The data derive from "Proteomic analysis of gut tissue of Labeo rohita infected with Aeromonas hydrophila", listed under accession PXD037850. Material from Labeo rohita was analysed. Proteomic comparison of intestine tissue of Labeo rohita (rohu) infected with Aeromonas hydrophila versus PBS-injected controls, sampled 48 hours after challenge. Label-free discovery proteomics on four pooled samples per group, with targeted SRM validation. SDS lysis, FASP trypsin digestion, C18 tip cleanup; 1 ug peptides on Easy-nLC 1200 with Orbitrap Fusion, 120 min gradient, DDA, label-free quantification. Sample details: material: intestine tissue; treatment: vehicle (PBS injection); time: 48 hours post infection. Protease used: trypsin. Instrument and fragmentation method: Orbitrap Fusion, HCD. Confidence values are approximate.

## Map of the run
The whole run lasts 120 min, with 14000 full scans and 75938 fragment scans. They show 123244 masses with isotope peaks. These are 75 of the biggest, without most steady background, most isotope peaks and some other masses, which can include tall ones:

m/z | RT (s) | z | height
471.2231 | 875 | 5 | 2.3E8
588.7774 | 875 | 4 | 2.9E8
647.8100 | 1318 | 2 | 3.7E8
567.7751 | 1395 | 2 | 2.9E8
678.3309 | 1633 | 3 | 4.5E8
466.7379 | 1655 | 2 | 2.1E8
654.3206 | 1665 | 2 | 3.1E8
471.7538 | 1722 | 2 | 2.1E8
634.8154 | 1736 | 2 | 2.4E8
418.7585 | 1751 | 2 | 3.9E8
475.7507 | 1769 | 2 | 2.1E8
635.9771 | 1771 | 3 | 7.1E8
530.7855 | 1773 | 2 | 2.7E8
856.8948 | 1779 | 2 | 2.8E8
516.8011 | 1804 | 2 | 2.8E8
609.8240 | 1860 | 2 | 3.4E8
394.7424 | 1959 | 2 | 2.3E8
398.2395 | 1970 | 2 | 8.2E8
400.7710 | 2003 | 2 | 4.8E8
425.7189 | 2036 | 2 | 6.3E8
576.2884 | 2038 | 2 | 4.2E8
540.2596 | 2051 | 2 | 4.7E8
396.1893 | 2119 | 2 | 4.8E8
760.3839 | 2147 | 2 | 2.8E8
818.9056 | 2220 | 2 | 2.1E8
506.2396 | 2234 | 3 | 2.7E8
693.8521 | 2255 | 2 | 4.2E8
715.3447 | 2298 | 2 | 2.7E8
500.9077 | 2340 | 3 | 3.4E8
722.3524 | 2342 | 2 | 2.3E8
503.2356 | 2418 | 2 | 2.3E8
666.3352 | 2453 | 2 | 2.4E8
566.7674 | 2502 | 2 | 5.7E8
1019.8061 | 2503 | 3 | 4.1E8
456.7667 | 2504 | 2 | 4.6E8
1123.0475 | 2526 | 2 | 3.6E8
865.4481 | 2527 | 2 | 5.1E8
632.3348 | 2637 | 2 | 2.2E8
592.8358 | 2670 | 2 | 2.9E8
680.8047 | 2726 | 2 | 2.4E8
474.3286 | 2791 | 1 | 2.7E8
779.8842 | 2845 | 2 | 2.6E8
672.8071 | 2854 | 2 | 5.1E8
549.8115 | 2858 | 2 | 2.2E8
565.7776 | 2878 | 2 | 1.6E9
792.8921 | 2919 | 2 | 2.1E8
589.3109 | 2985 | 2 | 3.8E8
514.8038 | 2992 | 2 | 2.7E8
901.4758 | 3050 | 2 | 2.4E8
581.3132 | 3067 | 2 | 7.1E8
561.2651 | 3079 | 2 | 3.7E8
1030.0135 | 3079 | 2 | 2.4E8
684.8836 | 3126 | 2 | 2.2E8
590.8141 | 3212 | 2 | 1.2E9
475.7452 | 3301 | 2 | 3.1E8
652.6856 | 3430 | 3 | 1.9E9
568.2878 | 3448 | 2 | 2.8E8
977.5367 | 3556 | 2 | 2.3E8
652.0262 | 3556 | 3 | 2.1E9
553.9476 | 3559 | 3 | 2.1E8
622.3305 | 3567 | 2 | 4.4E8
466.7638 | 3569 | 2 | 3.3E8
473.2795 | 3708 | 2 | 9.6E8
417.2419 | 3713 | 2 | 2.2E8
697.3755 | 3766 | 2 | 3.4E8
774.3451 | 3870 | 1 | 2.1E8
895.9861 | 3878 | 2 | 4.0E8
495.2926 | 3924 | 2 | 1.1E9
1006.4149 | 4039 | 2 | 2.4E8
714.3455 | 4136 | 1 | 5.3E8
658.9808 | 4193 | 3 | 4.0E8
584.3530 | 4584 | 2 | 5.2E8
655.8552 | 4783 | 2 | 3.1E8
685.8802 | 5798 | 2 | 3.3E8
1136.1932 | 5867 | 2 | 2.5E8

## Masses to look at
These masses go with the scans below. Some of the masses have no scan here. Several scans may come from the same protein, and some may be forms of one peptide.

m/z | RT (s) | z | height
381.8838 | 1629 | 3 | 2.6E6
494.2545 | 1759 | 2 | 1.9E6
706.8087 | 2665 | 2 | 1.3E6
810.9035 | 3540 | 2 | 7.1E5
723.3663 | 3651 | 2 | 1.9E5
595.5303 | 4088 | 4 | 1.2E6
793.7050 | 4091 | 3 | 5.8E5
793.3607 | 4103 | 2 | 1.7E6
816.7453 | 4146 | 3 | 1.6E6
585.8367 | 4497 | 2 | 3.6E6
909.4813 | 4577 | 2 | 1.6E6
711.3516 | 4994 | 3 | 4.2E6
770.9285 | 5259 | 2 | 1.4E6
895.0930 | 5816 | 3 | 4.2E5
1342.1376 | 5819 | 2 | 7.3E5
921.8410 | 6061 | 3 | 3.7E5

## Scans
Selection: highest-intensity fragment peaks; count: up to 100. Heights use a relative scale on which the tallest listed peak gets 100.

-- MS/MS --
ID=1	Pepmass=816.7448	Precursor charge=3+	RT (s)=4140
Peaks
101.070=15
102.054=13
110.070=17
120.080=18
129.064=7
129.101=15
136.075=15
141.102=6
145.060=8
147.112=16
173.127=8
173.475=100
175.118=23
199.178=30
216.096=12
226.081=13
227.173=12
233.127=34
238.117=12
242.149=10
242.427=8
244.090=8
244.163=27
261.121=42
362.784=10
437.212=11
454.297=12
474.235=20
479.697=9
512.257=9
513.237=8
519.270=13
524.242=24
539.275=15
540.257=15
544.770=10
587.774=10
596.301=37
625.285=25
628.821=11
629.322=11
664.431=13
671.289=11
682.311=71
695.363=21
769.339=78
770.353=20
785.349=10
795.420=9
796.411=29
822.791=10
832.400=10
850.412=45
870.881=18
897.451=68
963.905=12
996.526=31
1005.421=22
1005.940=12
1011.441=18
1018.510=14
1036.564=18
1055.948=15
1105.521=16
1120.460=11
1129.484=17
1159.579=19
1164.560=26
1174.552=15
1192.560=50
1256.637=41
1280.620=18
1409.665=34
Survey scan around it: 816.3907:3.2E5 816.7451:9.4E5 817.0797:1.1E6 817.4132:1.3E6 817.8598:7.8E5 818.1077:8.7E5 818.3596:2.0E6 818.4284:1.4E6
Candidates: {"NTFRPSFPASSPYVTTVGGTSFK": "99%"}
Source protein: Tripeptidyl-peptidase 1 (H4Q32_011152, A0ABQ8LUW3)
Peak identities: 120.080 immonium F; 129.101 y1-18; 136.075 immonium Y; 147.112 y1; 216.096 b2; 474.235 b8(2+); 539.275 y5; 587.774 b11-18(2+); 596.301 y6; 628.821 y12(2+); 629.322 y12(2+)+i; 695.363 y7; 796.411 y8; 832.400 b7-18; 850.412 b7; 897.451 y9; 996.526 y10; 1018.510 b9; 1105.521 b10; 1159.579 y11; 1164.560 a11; 1174.552 b11-18; 1192.560 b11; 1256.637 y12

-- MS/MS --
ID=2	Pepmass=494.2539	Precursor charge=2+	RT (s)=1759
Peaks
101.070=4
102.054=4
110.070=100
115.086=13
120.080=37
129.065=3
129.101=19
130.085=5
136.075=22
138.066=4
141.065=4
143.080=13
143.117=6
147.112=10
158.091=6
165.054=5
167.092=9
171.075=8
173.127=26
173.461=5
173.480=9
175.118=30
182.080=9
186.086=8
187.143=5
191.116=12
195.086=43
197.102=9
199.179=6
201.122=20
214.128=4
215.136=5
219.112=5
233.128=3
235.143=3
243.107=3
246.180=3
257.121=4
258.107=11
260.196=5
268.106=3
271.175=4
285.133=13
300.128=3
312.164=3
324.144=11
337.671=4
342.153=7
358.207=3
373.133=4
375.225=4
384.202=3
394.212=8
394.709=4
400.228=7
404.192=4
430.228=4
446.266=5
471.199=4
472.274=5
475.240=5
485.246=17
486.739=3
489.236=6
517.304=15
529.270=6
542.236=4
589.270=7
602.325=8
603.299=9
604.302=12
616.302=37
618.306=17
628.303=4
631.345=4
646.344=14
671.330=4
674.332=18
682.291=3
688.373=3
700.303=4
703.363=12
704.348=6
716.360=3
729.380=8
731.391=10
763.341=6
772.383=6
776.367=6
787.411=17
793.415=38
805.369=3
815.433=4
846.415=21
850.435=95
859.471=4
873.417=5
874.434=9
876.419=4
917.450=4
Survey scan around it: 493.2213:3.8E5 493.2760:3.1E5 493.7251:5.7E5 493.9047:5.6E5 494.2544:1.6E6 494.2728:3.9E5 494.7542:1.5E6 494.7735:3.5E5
Candidates: {"HGFEAASIR": "99%"}
Source protein: Myosin-10 (H4Q32_011757, A0ABQ8MKP1)
Peak identities: 102.054 immonium E; 110.070 immonium H; 115.086 internal AA-28; 120.080 immonium F; 143.080 internal AA; 158.091 y1-17; 167.092 a2; 173.127 internal SI-28; 175.118 y1; 195.086 b2; 201.122 internal SI; 271.175 y2-17; 324.144 b3-18; 342.153 b3; 358.207 y3-17; 375.225 y3; 446.266 y4; 471.199 b4; 485.246 precursor-18(2+); 517.304 y5; 542.236 b5; 646.344 y6; 682.291 b7-18; 700.303 b7; 793.415 y7; 850.435 y8

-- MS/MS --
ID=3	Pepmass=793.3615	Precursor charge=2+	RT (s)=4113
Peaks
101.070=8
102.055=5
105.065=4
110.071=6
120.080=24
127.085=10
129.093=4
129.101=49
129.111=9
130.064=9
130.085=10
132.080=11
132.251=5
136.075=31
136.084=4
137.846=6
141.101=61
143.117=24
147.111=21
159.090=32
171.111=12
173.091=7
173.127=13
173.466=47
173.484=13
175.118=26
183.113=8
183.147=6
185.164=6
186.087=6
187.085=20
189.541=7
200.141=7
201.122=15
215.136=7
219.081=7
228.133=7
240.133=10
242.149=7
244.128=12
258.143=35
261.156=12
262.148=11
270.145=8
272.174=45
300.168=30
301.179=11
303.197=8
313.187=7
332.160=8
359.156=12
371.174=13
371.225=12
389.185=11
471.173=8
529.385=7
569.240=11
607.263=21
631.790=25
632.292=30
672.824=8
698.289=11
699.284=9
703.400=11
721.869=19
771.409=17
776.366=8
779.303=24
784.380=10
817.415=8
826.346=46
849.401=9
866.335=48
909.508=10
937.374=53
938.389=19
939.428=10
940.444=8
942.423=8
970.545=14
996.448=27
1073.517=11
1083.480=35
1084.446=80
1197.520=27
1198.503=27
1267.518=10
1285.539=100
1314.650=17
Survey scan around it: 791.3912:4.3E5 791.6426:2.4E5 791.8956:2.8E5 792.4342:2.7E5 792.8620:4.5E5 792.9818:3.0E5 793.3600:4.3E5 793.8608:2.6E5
Candidates: {"GISMLFASGDSGAGC[Carbamidomethyl]R": "99%"}
Source protein: Tripeptidyl-peptidase 1 (H4Q32_011152, A0ABQ8LUW3)
Peak identities: 120.080 immonium F; 129.111 immonium R; 143.117 a2; 171.111 b2; 175.118 y1; 186.087 internal GAG; 240.133 b3-18; 258.143 b3; 332.160 internal ISM; 371.174 b4-18; 389.185 b4; 607.263 y6; 779.303 y8; 866.335 y9; 937.374 y10; 1084.446 y11; 1197.520 y12
Probably co-isolated: LWSDSGIQEC[Carbamidomethyl]FSR [z=2] - 262.148 y2; 300.168 b2; 698.289 y5; 826.346 y6; 939.428 y7; 996.448 y8; 1083.480 y9; 1198.503 y10; 1285.539 y11

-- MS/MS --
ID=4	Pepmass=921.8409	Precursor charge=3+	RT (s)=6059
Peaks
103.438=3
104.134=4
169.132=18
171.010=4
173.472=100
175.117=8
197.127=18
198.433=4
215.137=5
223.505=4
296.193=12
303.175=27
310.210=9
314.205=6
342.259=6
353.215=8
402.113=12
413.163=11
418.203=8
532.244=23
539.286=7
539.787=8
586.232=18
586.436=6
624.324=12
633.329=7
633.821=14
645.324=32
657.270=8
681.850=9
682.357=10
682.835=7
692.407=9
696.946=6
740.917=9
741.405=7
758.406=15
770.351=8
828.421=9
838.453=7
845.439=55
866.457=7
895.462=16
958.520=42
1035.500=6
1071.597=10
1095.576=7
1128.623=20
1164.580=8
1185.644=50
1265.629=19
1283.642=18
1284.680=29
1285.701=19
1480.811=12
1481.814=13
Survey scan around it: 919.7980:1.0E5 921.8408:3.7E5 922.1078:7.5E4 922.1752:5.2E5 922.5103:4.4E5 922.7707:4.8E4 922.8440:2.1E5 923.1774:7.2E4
Candidates: {"IPVPWVSGTSASTPVVGGILSLINDQR": "99%"}
Source protein: Tripeptidyl-peptidase 1 (H4Q32_011152, A0ABQ8LUW3)
Peak identities: 169.132 internal PV-28; 175.117 y1; 197.127 internal PV; 296.193 internal PVV; 303.175 y2; 310.210 b3; 314.205 internal ILS; 353.215 internal PVVG; 418.203 y3; 532.244 y4; 645.324 y5; 692.407 b6; 740.917 y14(2+); 758.406 y6; 828.421 y7-17; 845.439 y7; 958.520 y8; 1071.597 y9; 1095.576 b11; 1128.623 y10; 1164.580 b12-18; 1185.644 y11; 1265.629 b13-18; 1283.642 b13; 1480.811 y14; 1481.814 y14+i

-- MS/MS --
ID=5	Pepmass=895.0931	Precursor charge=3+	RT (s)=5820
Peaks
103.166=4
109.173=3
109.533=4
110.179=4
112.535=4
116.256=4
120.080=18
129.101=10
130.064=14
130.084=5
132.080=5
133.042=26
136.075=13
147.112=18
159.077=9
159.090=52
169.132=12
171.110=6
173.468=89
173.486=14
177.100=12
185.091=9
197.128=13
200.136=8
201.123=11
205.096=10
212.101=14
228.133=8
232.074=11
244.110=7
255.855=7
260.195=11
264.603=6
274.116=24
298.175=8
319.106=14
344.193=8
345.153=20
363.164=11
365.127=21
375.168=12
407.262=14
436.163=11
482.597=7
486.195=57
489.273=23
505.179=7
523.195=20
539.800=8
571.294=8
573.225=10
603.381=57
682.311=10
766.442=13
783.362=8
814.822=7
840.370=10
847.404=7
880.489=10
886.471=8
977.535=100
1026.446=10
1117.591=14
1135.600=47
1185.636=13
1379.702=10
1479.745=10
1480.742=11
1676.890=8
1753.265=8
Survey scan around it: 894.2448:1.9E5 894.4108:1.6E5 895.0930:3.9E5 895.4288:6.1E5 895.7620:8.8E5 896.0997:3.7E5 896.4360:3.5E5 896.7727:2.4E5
Candidates: {"GFC[Carbamidomethyl]ASPSWDPVTGWGTPNYPVFLK": "99%"}
Source protein: Tripeptidyl-peptidase 1 (H4Q32_011152, A0ABQ8LUW3)
Peak identities: 120.080 immonium F; 129.101 y1-18; 130.084 y1-17; 133.042 immonium C(cam); 136.075 immonium Y; 147.112 y1; 159.077 internal AS; 159.090 immonium W; 169.132 internal PV-28; 177.100 a2; 185.091 internal SP; 197.128 internal PV; 201.123 internal VT; 205.096 b2; 212.101 internal PN; 232.074 internal C[Carbamidomethyl]A; 260.195 y2; 274.116 internal SW; 298.175 internal PVT; 319.106 internal C[Carbamidomethyl]AS; 344.193 internal PVF; 345.153 internal TGW; 365.127 b3; 407.262 y3; 436.163 b4; 486.195 internal PSWD; 489.273 y8(2+); 505.179 b5-18; 523.195 b5; 539.800 y9(2+); 603.381 y5; 682.311 internal PSWDPV; 766.442 y6; 880.489 y7; 977.535 y8; 1117.591 y10-18; 1135.600 y10; 1479.745 y13; 1480.742 y13+i

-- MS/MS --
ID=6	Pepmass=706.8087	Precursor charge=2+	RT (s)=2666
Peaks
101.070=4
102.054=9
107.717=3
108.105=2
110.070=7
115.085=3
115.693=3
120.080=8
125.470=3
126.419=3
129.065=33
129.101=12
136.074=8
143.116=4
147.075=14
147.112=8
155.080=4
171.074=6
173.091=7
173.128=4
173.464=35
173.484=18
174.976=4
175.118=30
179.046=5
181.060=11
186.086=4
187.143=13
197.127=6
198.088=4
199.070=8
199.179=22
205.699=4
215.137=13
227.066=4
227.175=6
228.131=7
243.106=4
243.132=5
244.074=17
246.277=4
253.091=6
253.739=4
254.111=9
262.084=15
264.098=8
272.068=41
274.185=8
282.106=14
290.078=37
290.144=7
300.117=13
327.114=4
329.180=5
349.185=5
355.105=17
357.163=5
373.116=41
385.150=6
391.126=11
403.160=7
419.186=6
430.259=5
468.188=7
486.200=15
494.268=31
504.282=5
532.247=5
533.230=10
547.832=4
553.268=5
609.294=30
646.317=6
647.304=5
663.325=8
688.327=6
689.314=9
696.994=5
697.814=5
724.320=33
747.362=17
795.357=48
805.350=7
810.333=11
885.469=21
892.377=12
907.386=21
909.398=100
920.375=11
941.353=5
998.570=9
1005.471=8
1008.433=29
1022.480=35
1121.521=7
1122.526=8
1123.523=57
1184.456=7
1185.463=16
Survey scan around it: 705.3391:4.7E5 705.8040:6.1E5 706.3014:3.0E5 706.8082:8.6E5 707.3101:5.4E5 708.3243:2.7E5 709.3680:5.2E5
Candidates: {"EC[Carbamidomethyl]TLNADDGYVR": "99%"}
Source protein: Echinoderm microtubule-associated-like 2 isoform X1 (ROHU_011891, A0A498LHW8)
Peak identities: 102.054 a1; 136.074 immonium Y; 175.118 y1; 186.086 internal NA; 187.143 internal TL-28; 197.127 internal TL-18; 215.137 internal TL; 228.131 internal LN; 262.084 a2; 272.068 b2-18; 274.185 y2; 290.078 b2; 329.180 internal TLN; 373.116 b3-18; 391.126 b3; 486.200 b4-18; 494.268 y4; 553.268 y10-18(2+); 609.294 y5; 724.320 y6; 795.357 y7; 892.377 y8-17; 909.398 y8; 1022.480 y9; 1123.523 y10

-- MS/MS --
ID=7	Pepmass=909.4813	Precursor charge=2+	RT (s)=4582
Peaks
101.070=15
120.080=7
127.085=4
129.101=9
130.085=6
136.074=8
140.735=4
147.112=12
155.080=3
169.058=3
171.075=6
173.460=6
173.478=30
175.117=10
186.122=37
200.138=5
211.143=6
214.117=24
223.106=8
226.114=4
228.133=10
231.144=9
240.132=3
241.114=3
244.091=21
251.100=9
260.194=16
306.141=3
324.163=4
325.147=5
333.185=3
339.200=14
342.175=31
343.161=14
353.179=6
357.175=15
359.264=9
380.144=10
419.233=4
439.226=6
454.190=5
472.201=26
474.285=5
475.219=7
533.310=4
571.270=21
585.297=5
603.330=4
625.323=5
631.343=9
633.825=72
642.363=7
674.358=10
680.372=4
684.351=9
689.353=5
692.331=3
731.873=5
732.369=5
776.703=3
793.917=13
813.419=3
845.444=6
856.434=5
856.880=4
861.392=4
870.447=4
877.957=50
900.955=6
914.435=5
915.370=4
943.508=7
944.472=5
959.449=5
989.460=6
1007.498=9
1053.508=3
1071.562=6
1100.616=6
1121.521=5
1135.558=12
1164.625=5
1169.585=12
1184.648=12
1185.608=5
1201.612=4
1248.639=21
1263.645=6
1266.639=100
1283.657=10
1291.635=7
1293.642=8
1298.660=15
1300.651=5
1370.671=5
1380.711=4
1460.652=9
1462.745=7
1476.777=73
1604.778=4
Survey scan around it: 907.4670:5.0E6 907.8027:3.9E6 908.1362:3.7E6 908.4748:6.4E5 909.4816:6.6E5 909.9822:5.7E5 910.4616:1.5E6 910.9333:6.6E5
Candidates: {"NVQPLPPQTYFSITGR": "99%"}
Source protein: Tripeptidyl-peptidase 1 (H4Q32_011152, A0ABQ8LUW3)
Peak identities: 101.070 immonium Q; 120.080 immonium F; 136.074 immonium Y; 175.117 y1; 186.122 a2; 200.138 internal VQ-28; 211.143 internal PL; 214.117 b2; 228.133 internal VQ; 324.163 b3-18; 325.147 b3-17; 333.185 y3; 339.200 internal QPL; 342.175 b3; 439.226 b4; 585.297 y10(2+); 631.343 b6-18; 633.825 y11(2+); 680.372 y6; 793.917 y14-18(2+); 900.955 precursor-17(2+); 944.472 y8; 1169.585 y10; 1248.639 y11-18; 1266.639 y11; 1476.777 y13

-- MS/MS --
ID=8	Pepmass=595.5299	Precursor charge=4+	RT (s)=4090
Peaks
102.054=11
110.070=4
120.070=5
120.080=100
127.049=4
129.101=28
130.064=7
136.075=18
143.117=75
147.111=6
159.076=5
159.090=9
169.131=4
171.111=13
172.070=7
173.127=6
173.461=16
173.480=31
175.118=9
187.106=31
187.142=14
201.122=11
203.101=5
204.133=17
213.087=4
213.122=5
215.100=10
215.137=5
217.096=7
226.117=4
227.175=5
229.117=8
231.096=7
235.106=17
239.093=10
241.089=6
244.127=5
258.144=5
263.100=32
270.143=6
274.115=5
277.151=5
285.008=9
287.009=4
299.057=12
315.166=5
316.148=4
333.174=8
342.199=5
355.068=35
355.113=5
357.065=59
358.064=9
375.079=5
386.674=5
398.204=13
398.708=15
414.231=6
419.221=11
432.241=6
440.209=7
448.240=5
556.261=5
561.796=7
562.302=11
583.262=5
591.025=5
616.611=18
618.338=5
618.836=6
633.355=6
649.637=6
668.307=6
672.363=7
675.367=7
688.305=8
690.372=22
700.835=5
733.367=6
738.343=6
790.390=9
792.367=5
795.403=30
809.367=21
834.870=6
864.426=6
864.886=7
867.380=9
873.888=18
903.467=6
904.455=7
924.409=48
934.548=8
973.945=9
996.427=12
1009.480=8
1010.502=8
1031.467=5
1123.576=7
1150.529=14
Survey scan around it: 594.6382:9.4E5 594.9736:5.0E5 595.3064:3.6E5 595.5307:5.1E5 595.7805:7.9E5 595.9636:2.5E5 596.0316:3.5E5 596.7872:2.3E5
Candidates: {"GLFDVTEGC[Carbamidomethyl]HLSC[Carbamidomethyl]LDDKVEGK": "99%"}
Source protein: Tripeptidyl-peptidase 1 (H4Q32_011152, A0ABQ8LUW3)
Peak identities: 102.054 immonium E; 110.070 immonium H; 120.080 immonium F; 129.101 y1-18; 143.117 a2; 147.111 y1; 171.111 b2; 187.106 y2-17; 204.133 y2; 315.166 y3-18; 316.148 y3-17; 333.174 y3; 355.113 internal GC[Carbamidomethyl]H; 414.231 y4-18; 432.241 y4; 591.025 precursor-18(4+); 616.611 y16(3+); 649.637 y17(3+); 675.367 y6; 700.835 y12(2+); 790.390 y7; 809.367 y14(2+); 864.886 y15-18(2+); 873.888 y15(2+); 903.467 y8; 924.409 y16(2+); 973.945 y17(2+); 1031.467 y18(2+); 1150.529 y10

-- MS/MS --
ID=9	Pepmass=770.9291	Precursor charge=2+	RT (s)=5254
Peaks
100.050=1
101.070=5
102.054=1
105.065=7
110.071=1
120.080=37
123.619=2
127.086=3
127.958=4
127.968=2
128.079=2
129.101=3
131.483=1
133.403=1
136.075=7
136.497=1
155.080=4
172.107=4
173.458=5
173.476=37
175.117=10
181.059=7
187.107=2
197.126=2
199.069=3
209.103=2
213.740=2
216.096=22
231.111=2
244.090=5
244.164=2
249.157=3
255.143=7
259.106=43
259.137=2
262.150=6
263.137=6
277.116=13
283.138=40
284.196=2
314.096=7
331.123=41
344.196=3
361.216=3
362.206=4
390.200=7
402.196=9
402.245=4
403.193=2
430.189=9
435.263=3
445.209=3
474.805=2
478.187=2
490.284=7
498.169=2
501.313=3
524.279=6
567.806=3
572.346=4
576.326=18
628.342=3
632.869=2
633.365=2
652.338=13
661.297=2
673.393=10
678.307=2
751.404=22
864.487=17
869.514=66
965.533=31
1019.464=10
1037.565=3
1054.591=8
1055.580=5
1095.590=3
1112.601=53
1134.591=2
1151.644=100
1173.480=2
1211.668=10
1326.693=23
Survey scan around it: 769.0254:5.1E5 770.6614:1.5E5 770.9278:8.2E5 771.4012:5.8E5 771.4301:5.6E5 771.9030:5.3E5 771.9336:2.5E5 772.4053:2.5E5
Candidates: {"[Acetyl]-SFIPGQPVTAVVQR": "99%"}
Source protein: Amino acid transporter (ROHU_016547, A0A498L8Q6)
Peak identities: 101.070 immonium Q; 102.054 a1; 120.080 immonium F; 127.086 internal PG-28; 155.080 internal PG; 175.117 y1; 197.126 internal PV; 259.106 b2-18; 277.116 b2; 283.138 internal PGQ; 362.206 a3; 390.200 b3; 402.245 y3; 435.263 y8(2+); 490.284 y9-18(2+); 501.313 y4; 567.806 y11-17(2+); 572.346 y5; 576.326 y11(2+); 632.869 y12(2+); 633.365 y12(2+)+i; 673.393 y6; 869.514 y8; 1037.565 y10-17; 1054.591 y10; 1151.644 y11
Probably co-isolated: SQDVFTLVQYVSR [z=2] - 216.096 b2; 262.150 y2; 331.123 b3; 361.216 y3; 430.189 b4; 524.279 y4; 652.338 y5; 678.307 b6; 751.404 y6; 864.487 y7; 965.533 y8; 1112.601 y9; 1211.668 y10; 1326.693 y11

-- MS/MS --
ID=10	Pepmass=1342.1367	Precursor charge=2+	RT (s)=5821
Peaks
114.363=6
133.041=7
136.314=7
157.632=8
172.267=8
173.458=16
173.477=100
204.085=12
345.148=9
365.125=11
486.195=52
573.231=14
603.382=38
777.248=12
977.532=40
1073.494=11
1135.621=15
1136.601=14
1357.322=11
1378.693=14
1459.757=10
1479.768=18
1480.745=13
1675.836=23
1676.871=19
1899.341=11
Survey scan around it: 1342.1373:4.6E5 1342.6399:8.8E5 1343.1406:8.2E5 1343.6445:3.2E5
The same neutral mass as scan 5, at another charge and at about the same time. The peaks in common include scan 5's b3, y5, y8, y10 and y13.
Candidates: {"GFC[Carbamidomethyl]ASPSWDPVTGWGTPNYPVFLK": "90%"}
Source protein: Tripeptidyl-peptidase 1 (H4Q32_011152, A0ABQ8LUW3)
Peak identities: 133.041 immonium C(cam); 365.125 b3; 486.195 internal PSWD; 603.382 y5; 977.532 y8; 1135.621 y10; 1378.693 y12; 1479.768 y13

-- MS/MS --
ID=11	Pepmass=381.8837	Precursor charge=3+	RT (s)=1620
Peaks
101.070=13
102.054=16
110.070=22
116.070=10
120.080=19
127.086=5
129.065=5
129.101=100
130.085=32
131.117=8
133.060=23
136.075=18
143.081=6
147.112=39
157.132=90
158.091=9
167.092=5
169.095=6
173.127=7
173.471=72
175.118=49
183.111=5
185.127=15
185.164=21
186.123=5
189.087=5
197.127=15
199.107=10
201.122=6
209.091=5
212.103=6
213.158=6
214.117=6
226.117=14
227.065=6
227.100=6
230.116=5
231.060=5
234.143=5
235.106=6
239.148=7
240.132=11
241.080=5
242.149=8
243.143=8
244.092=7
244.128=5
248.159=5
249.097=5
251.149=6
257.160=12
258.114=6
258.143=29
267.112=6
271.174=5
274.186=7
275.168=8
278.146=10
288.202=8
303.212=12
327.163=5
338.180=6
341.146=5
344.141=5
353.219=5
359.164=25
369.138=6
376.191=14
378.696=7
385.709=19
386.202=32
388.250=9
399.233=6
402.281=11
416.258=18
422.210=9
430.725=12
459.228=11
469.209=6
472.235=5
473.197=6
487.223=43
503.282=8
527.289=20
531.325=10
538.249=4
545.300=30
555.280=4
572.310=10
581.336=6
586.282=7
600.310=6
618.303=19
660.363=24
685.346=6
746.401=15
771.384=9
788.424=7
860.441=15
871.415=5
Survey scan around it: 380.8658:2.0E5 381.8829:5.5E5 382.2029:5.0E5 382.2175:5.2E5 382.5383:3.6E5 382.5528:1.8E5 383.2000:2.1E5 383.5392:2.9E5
Candidates: {"ALVNKDDIQK": "99%"}
Source protein: Myosin-10 (H4Q32_011757, A0ABQ8MKP1)
Peak identities: 101.070 immonium Q; 129.101 y1-18; 130.085 y1-17; 147.112 y1; 157.132 a2; 185.127 b2; 257.160 y2-18; 258.143 y2-17; 275.168 y2; 344.141 internal DDI; 378.696 b7(2+); 388.250 y3; 422.210 y7-17(2+); 430.725 y7(2+); 472.235 internal KDDI; 473.197 internal NKDD; 503.282 y4; 618.303 y5; 746.401 y6; 860.441 y7

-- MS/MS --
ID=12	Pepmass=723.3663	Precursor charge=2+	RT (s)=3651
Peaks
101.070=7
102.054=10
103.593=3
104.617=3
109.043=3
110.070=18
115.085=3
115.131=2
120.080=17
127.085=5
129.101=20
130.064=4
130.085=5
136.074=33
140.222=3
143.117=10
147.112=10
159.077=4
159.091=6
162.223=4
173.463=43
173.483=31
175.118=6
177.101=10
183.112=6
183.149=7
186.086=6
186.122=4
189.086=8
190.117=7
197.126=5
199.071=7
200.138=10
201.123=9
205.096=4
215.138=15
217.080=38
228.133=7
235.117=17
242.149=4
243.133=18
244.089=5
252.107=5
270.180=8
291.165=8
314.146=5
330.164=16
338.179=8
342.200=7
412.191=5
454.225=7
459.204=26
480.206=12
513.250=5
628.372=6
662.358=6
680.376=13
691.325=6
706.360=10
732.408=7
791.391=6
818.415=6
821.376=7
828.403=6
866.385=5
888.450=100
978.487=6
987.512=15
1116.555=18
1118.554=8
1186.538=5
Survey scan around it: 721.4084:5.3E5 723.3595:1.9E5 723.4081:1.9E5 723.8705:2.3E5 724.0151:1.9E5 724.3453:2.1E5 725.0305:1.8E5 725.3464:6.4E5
Candidates: {"SEIEVPEAYGPVR": "99%"}
Source protein: Echinoderm microtubule-associated-like 2 isoform X1 (ROHU_011891, A0A498LHW8)
Peak identities: 102.054 immonium E; 136.074 immonium Y; 175.118 y1; 189.086 a2; 199.071 b2-18; 217.080 b2; 330.164 b3; 342.200 internal IEV; 459.204 b4; 662.358 y6; 791.391 y7; 888.450 y8; 987.512 y9; 1116.555 y10

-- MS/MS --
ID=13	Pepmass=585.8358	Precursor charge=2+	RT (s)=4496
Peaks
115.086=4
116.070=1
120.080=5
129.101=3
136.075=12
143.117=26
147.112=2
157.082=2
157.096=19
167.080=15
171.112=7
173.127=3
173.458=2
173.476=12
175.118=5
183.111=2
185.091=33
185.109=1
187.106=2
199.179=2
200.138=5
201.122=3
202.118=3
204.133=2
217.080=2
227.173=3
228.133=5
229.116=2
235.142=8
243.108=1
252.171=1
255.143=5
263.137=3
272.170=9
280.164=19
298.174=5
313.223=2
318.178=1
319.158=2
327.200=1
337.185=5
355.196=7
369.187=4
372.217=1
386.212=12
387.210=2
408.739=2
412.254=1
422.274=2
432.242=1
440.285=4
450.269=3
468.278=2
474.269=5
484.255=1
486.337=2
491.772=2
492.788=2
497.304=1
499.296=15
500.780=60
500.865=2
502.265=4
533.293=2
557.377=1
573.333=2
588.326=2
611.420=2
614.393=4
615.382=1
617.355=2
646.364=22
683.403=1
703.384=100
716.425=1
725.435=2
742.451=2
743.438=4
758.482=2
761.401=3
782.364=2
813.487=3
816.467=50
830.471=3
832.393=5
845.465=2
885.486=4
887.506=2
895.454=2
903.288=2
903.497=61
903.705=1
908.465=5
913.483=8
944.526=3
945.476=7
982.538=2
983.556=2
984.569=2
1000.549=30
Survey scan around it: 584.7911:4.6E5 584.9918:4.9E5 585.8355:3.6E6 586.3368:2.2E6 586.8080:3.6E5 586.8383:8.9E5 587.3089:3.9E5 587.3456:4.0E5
Candidates: {"GLPSLGFINPR": "99%"}
Source protein: Tripeptidyl-peptidase 1 (H4Q32_011152, A0ABQ8LUW3)
Peak identities: 120.080 immonium F; 143.117 a2; 157.096 internal PS-28; 167.080 internal PS-18; 171.112 b2; 173.127 internal SL-28; 175.118 y1; 183.111 internal SL-18; 185.091 internal PS; 200.138 internal IN-28; 201.122 internal SL; 228.133 internal IN; 255.143 y2-17; 272.170 y2; 280.164 internal LPS-18; 298.174 internal LPS; 318.178 internal LGF; 327.200 a4; 337.185 b4-18; 355.196 b4; 369.187 y3-17; 386.212 y3; 408.739 y7(2+); 440.285 a5; 450.269 b5-18; 468.278 b5; 491.772 y9-18(2+); 499.296 y4; 500.780 y9(2+); 502.265 internal PSLGF; 646.364 y5; 703.384 y6; 816.467 y7; 885.486 y8-18; 903.497 y8; 982.538 y9-18; 1000.549 y9

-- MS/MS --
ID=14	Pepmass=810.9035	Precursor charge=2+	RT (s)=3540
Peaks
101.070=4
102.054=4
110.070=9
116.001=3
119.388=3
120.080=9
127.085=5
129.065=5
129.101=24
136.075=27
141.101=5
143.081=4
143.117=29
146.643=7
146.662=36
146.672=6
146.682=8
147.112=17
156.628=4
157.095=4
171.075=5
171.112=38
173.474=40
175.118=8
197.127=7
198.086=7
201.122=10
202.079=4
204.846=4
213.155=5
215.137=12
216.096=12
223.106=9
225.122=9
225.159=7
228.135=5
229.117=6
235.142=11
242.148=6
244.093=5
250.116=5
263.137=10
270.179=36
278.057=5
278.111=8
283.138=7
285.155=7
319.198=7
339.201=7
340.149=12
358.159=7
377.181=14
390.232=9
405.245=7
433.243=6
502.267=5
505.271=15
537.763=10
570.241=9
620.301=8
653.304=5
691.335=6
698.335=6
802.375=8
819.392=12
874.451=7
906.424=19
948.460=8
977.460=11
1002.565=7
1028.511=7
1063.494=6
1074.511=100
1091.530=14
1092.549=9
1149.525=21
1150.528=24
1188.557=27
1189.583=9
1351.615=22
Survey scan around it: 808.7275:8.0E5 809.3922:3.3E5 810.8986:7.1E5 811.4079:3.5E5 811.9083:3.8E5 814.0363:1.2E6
Candidates: {"AVVYNPASQADWTAK": "99%"}
Source protein: Myosin-10 (H4Q32_011757, A0ABQ8MKP1)
Peak identities: 101.070 immonium Q; 129.101 y1-18; 136.075 immonium Y; 143.117 a2; 147.112 y1; 171.112 b2; 198.086 internal SQ-18; 201.122 y2-17; 216.096 internal SQ; 235.142 internal VY-28; 250.116 internal YN-28; 263.137 internal VY; 270.179 b3; 278.111 internal YN; 283.138 internal NPA; 319.198 y3; 377.181 internal VYN; 405.245 a4; 433.243 b4; 505.271 y4; 537.763 y10(2+); 620.301 y5; 691.335 y6; 819.392 y7; 906.424 y8; 977.460 y9; 1074.511 y10; 1188.557 y11; 1351.615 y12

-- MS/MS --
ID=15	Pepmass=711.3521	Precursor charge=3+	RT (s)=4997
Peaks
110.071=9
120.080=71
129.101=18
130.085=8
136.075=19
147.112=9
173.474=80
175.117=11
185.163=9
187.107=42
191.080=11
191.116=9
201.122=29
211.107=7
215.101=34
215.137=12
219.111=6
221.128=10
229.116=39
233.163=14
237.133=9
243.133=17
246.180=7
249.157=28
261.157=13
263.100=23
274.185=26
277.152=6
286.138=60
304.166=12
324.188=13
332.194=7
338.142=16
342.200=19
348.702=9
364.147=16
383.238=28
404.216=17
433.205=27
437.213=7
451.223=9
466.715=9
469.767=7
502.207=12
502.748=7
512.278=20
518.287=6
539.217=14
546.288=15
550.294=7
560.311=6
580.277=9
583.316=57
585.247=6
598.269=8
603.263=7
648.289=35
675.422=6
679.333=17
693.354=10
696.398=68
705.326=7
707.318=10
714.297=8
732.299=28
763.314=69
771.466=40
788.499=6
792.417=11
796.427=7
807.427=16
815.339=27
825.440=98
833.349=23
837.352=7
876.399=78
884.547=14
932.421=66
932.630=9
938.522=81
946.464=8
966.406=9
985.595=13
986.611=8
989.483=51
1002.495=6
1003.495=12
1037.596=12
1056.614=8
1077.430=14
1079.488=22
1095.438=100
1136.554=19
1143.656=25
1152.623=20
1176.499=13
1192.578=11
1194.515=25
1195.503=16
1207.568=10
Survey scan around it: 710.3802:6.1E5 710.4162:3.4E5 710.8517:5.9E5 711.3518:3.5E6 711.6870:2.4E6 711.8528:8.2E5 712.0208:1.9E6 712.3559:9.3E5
Candidates: {"[Acetyl]-SEKDTETFDVLELAEHVK": "99%"}
Source protein: FUN14 domain-containing protein 2 (H4Q32_018999, A0ABQ8LK73)
Peak identities: 110.071 immonium H; 120.080 immonium F; 129.101 y1-18; 130.085 y1-17; 147.112 y1; 246.180 y2; 324.188 internal VLE-18; 338.142 internal AEH; 342.200 internal VLE; 348.702 y6(2+); 364.147 internal TFD; 383.238 y3; 404.216 y7-18(2+); 437.213 internal AEHV; 469.767 y8(2+); 502.207 b4; 512.278 y4; 539.217 b9-18(2+); 583.316 y5; 585.247 b5-18; 603.263 b5; 696.398 y6; 714.297 b6-18; 732.299 b6; 807.427 y7-18; 815.339 b7-18; 825.440 y7; 833.349 b7; 938.522 y8; 1037.596 y9; 1077.430 b9-18; 1095.438 b9; 1152.623 y10; 1176.499 b10-18; 1194.515 b10

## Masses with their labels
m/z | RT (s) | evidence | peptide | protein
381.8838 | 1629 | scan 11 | ALVNKDDIQK | Myosin-10 (A0ABQ8MKP1)
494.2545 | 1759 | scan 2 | HGFEAASIR | Myosin-10 (A0ABQ8MKP1)
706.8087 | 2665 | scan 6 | EC[Carbamidomethyl]TLNADDGYVR | Echinoderm microtubule-associated-like 2 isoform X1 (A0A498LHW8)
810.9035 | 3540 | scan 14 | AVVYNPASQADWTAK | Myosin-10 (A0ABQ8MKP1)
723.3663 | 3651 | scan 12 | SEIEVPEAYGPVR | Echinoderm microtubule-associated-like 2 isoform X1 (A0A498LHW8)
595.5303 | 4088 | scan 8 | GLFDVTEGC[Carbamidomethyl]HLSC[Carbamidomethyl]LDDKVEGK | Tripeptidyl-peptidase 1 (A0ABQ8LUW3)
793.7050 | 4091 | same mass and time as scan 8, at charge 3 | GLFDVTEGC[Carbamidomethyl]HLSC[Carbamidomethyl]LDDKVEGK | Tripeptidyl-peptidase 1 (A0ABQ8LUW3)
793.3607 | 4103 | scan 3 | GISMLFASGDSGAGC[Carbamidomethyl]R | Tripeptidyl-peptidase 1 (A0ABQ8LUW3)
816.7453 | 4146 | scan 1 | NTFRPSFPASSPYVTTVGGTSFK | Tripeptidyl-peptidase 1 (A0ABQ8LUW3)
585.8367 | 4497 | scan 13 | GLPSLGFINPR | Tripeptidyl-peptidase 1 (A0ABQ8LUW3)
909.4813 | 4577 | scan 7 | NVQPLPPQTYFSITGR | Tripeptidyl-peptidase 1 (A0ABQ8LUW3)
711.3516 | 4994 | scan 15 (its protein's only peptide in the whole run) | [Acetyl]-SEKDTETFDVLELAEHVK | FUN14 domain-containing protein 2 (A0ABQ8LK73) (rests on one peptide)
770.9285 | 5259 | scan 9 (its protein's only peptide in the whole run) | [Acetyl]-SFIPGQPVTAVVQR | Amino acid transporter (A0A498L8Q6) (rests on one peptide)
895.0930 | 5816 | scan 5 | GFC[Carbamidomethyl]ASPSWDPVTGWGTPNYPVFLK | Tripeptidyl-peptidase 1 (A0ABQ8LUW3)
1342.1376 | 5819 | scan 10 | GFC[Carbamidomethyl]ASPSWDPVTGWGTPNYPVFLK | Tripeptidyl-peptidase 1 (A0ABQ8LUW3)
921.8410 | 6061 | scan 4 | IPVPWVSGTSASTPVVGGILSLINDQR | Tripeptidyl-peptidase 1 (A0ABQ8LUW3)

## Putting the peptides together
- Scans 1, 3, 4, 5, 7, 8, 10 and 13: 7 peptides of Tripeptidyl-peptidase 1 (H4Q32_011152, A0ABQ8LUW3). These scans cover residues 311-326, 333-355, 393-408, 427-453, 457-467 and 475-519 of its 523 residues.
- Scans 2, 11 and 14: 3 peptides of Myosin-10 (H4Q32_011757, A0ABQ8MKP1). These scans cover residues 22-36, 46-54 and 72-81 of its 169 residues.
- Scans 6 and 12: 2 peptides of Echinoderm microtubule-associated-like 2 isoform X1 (ROHU_011891, A0A498LHW8). These scans cover residues 166-177 and 478-490 of its 798 residues.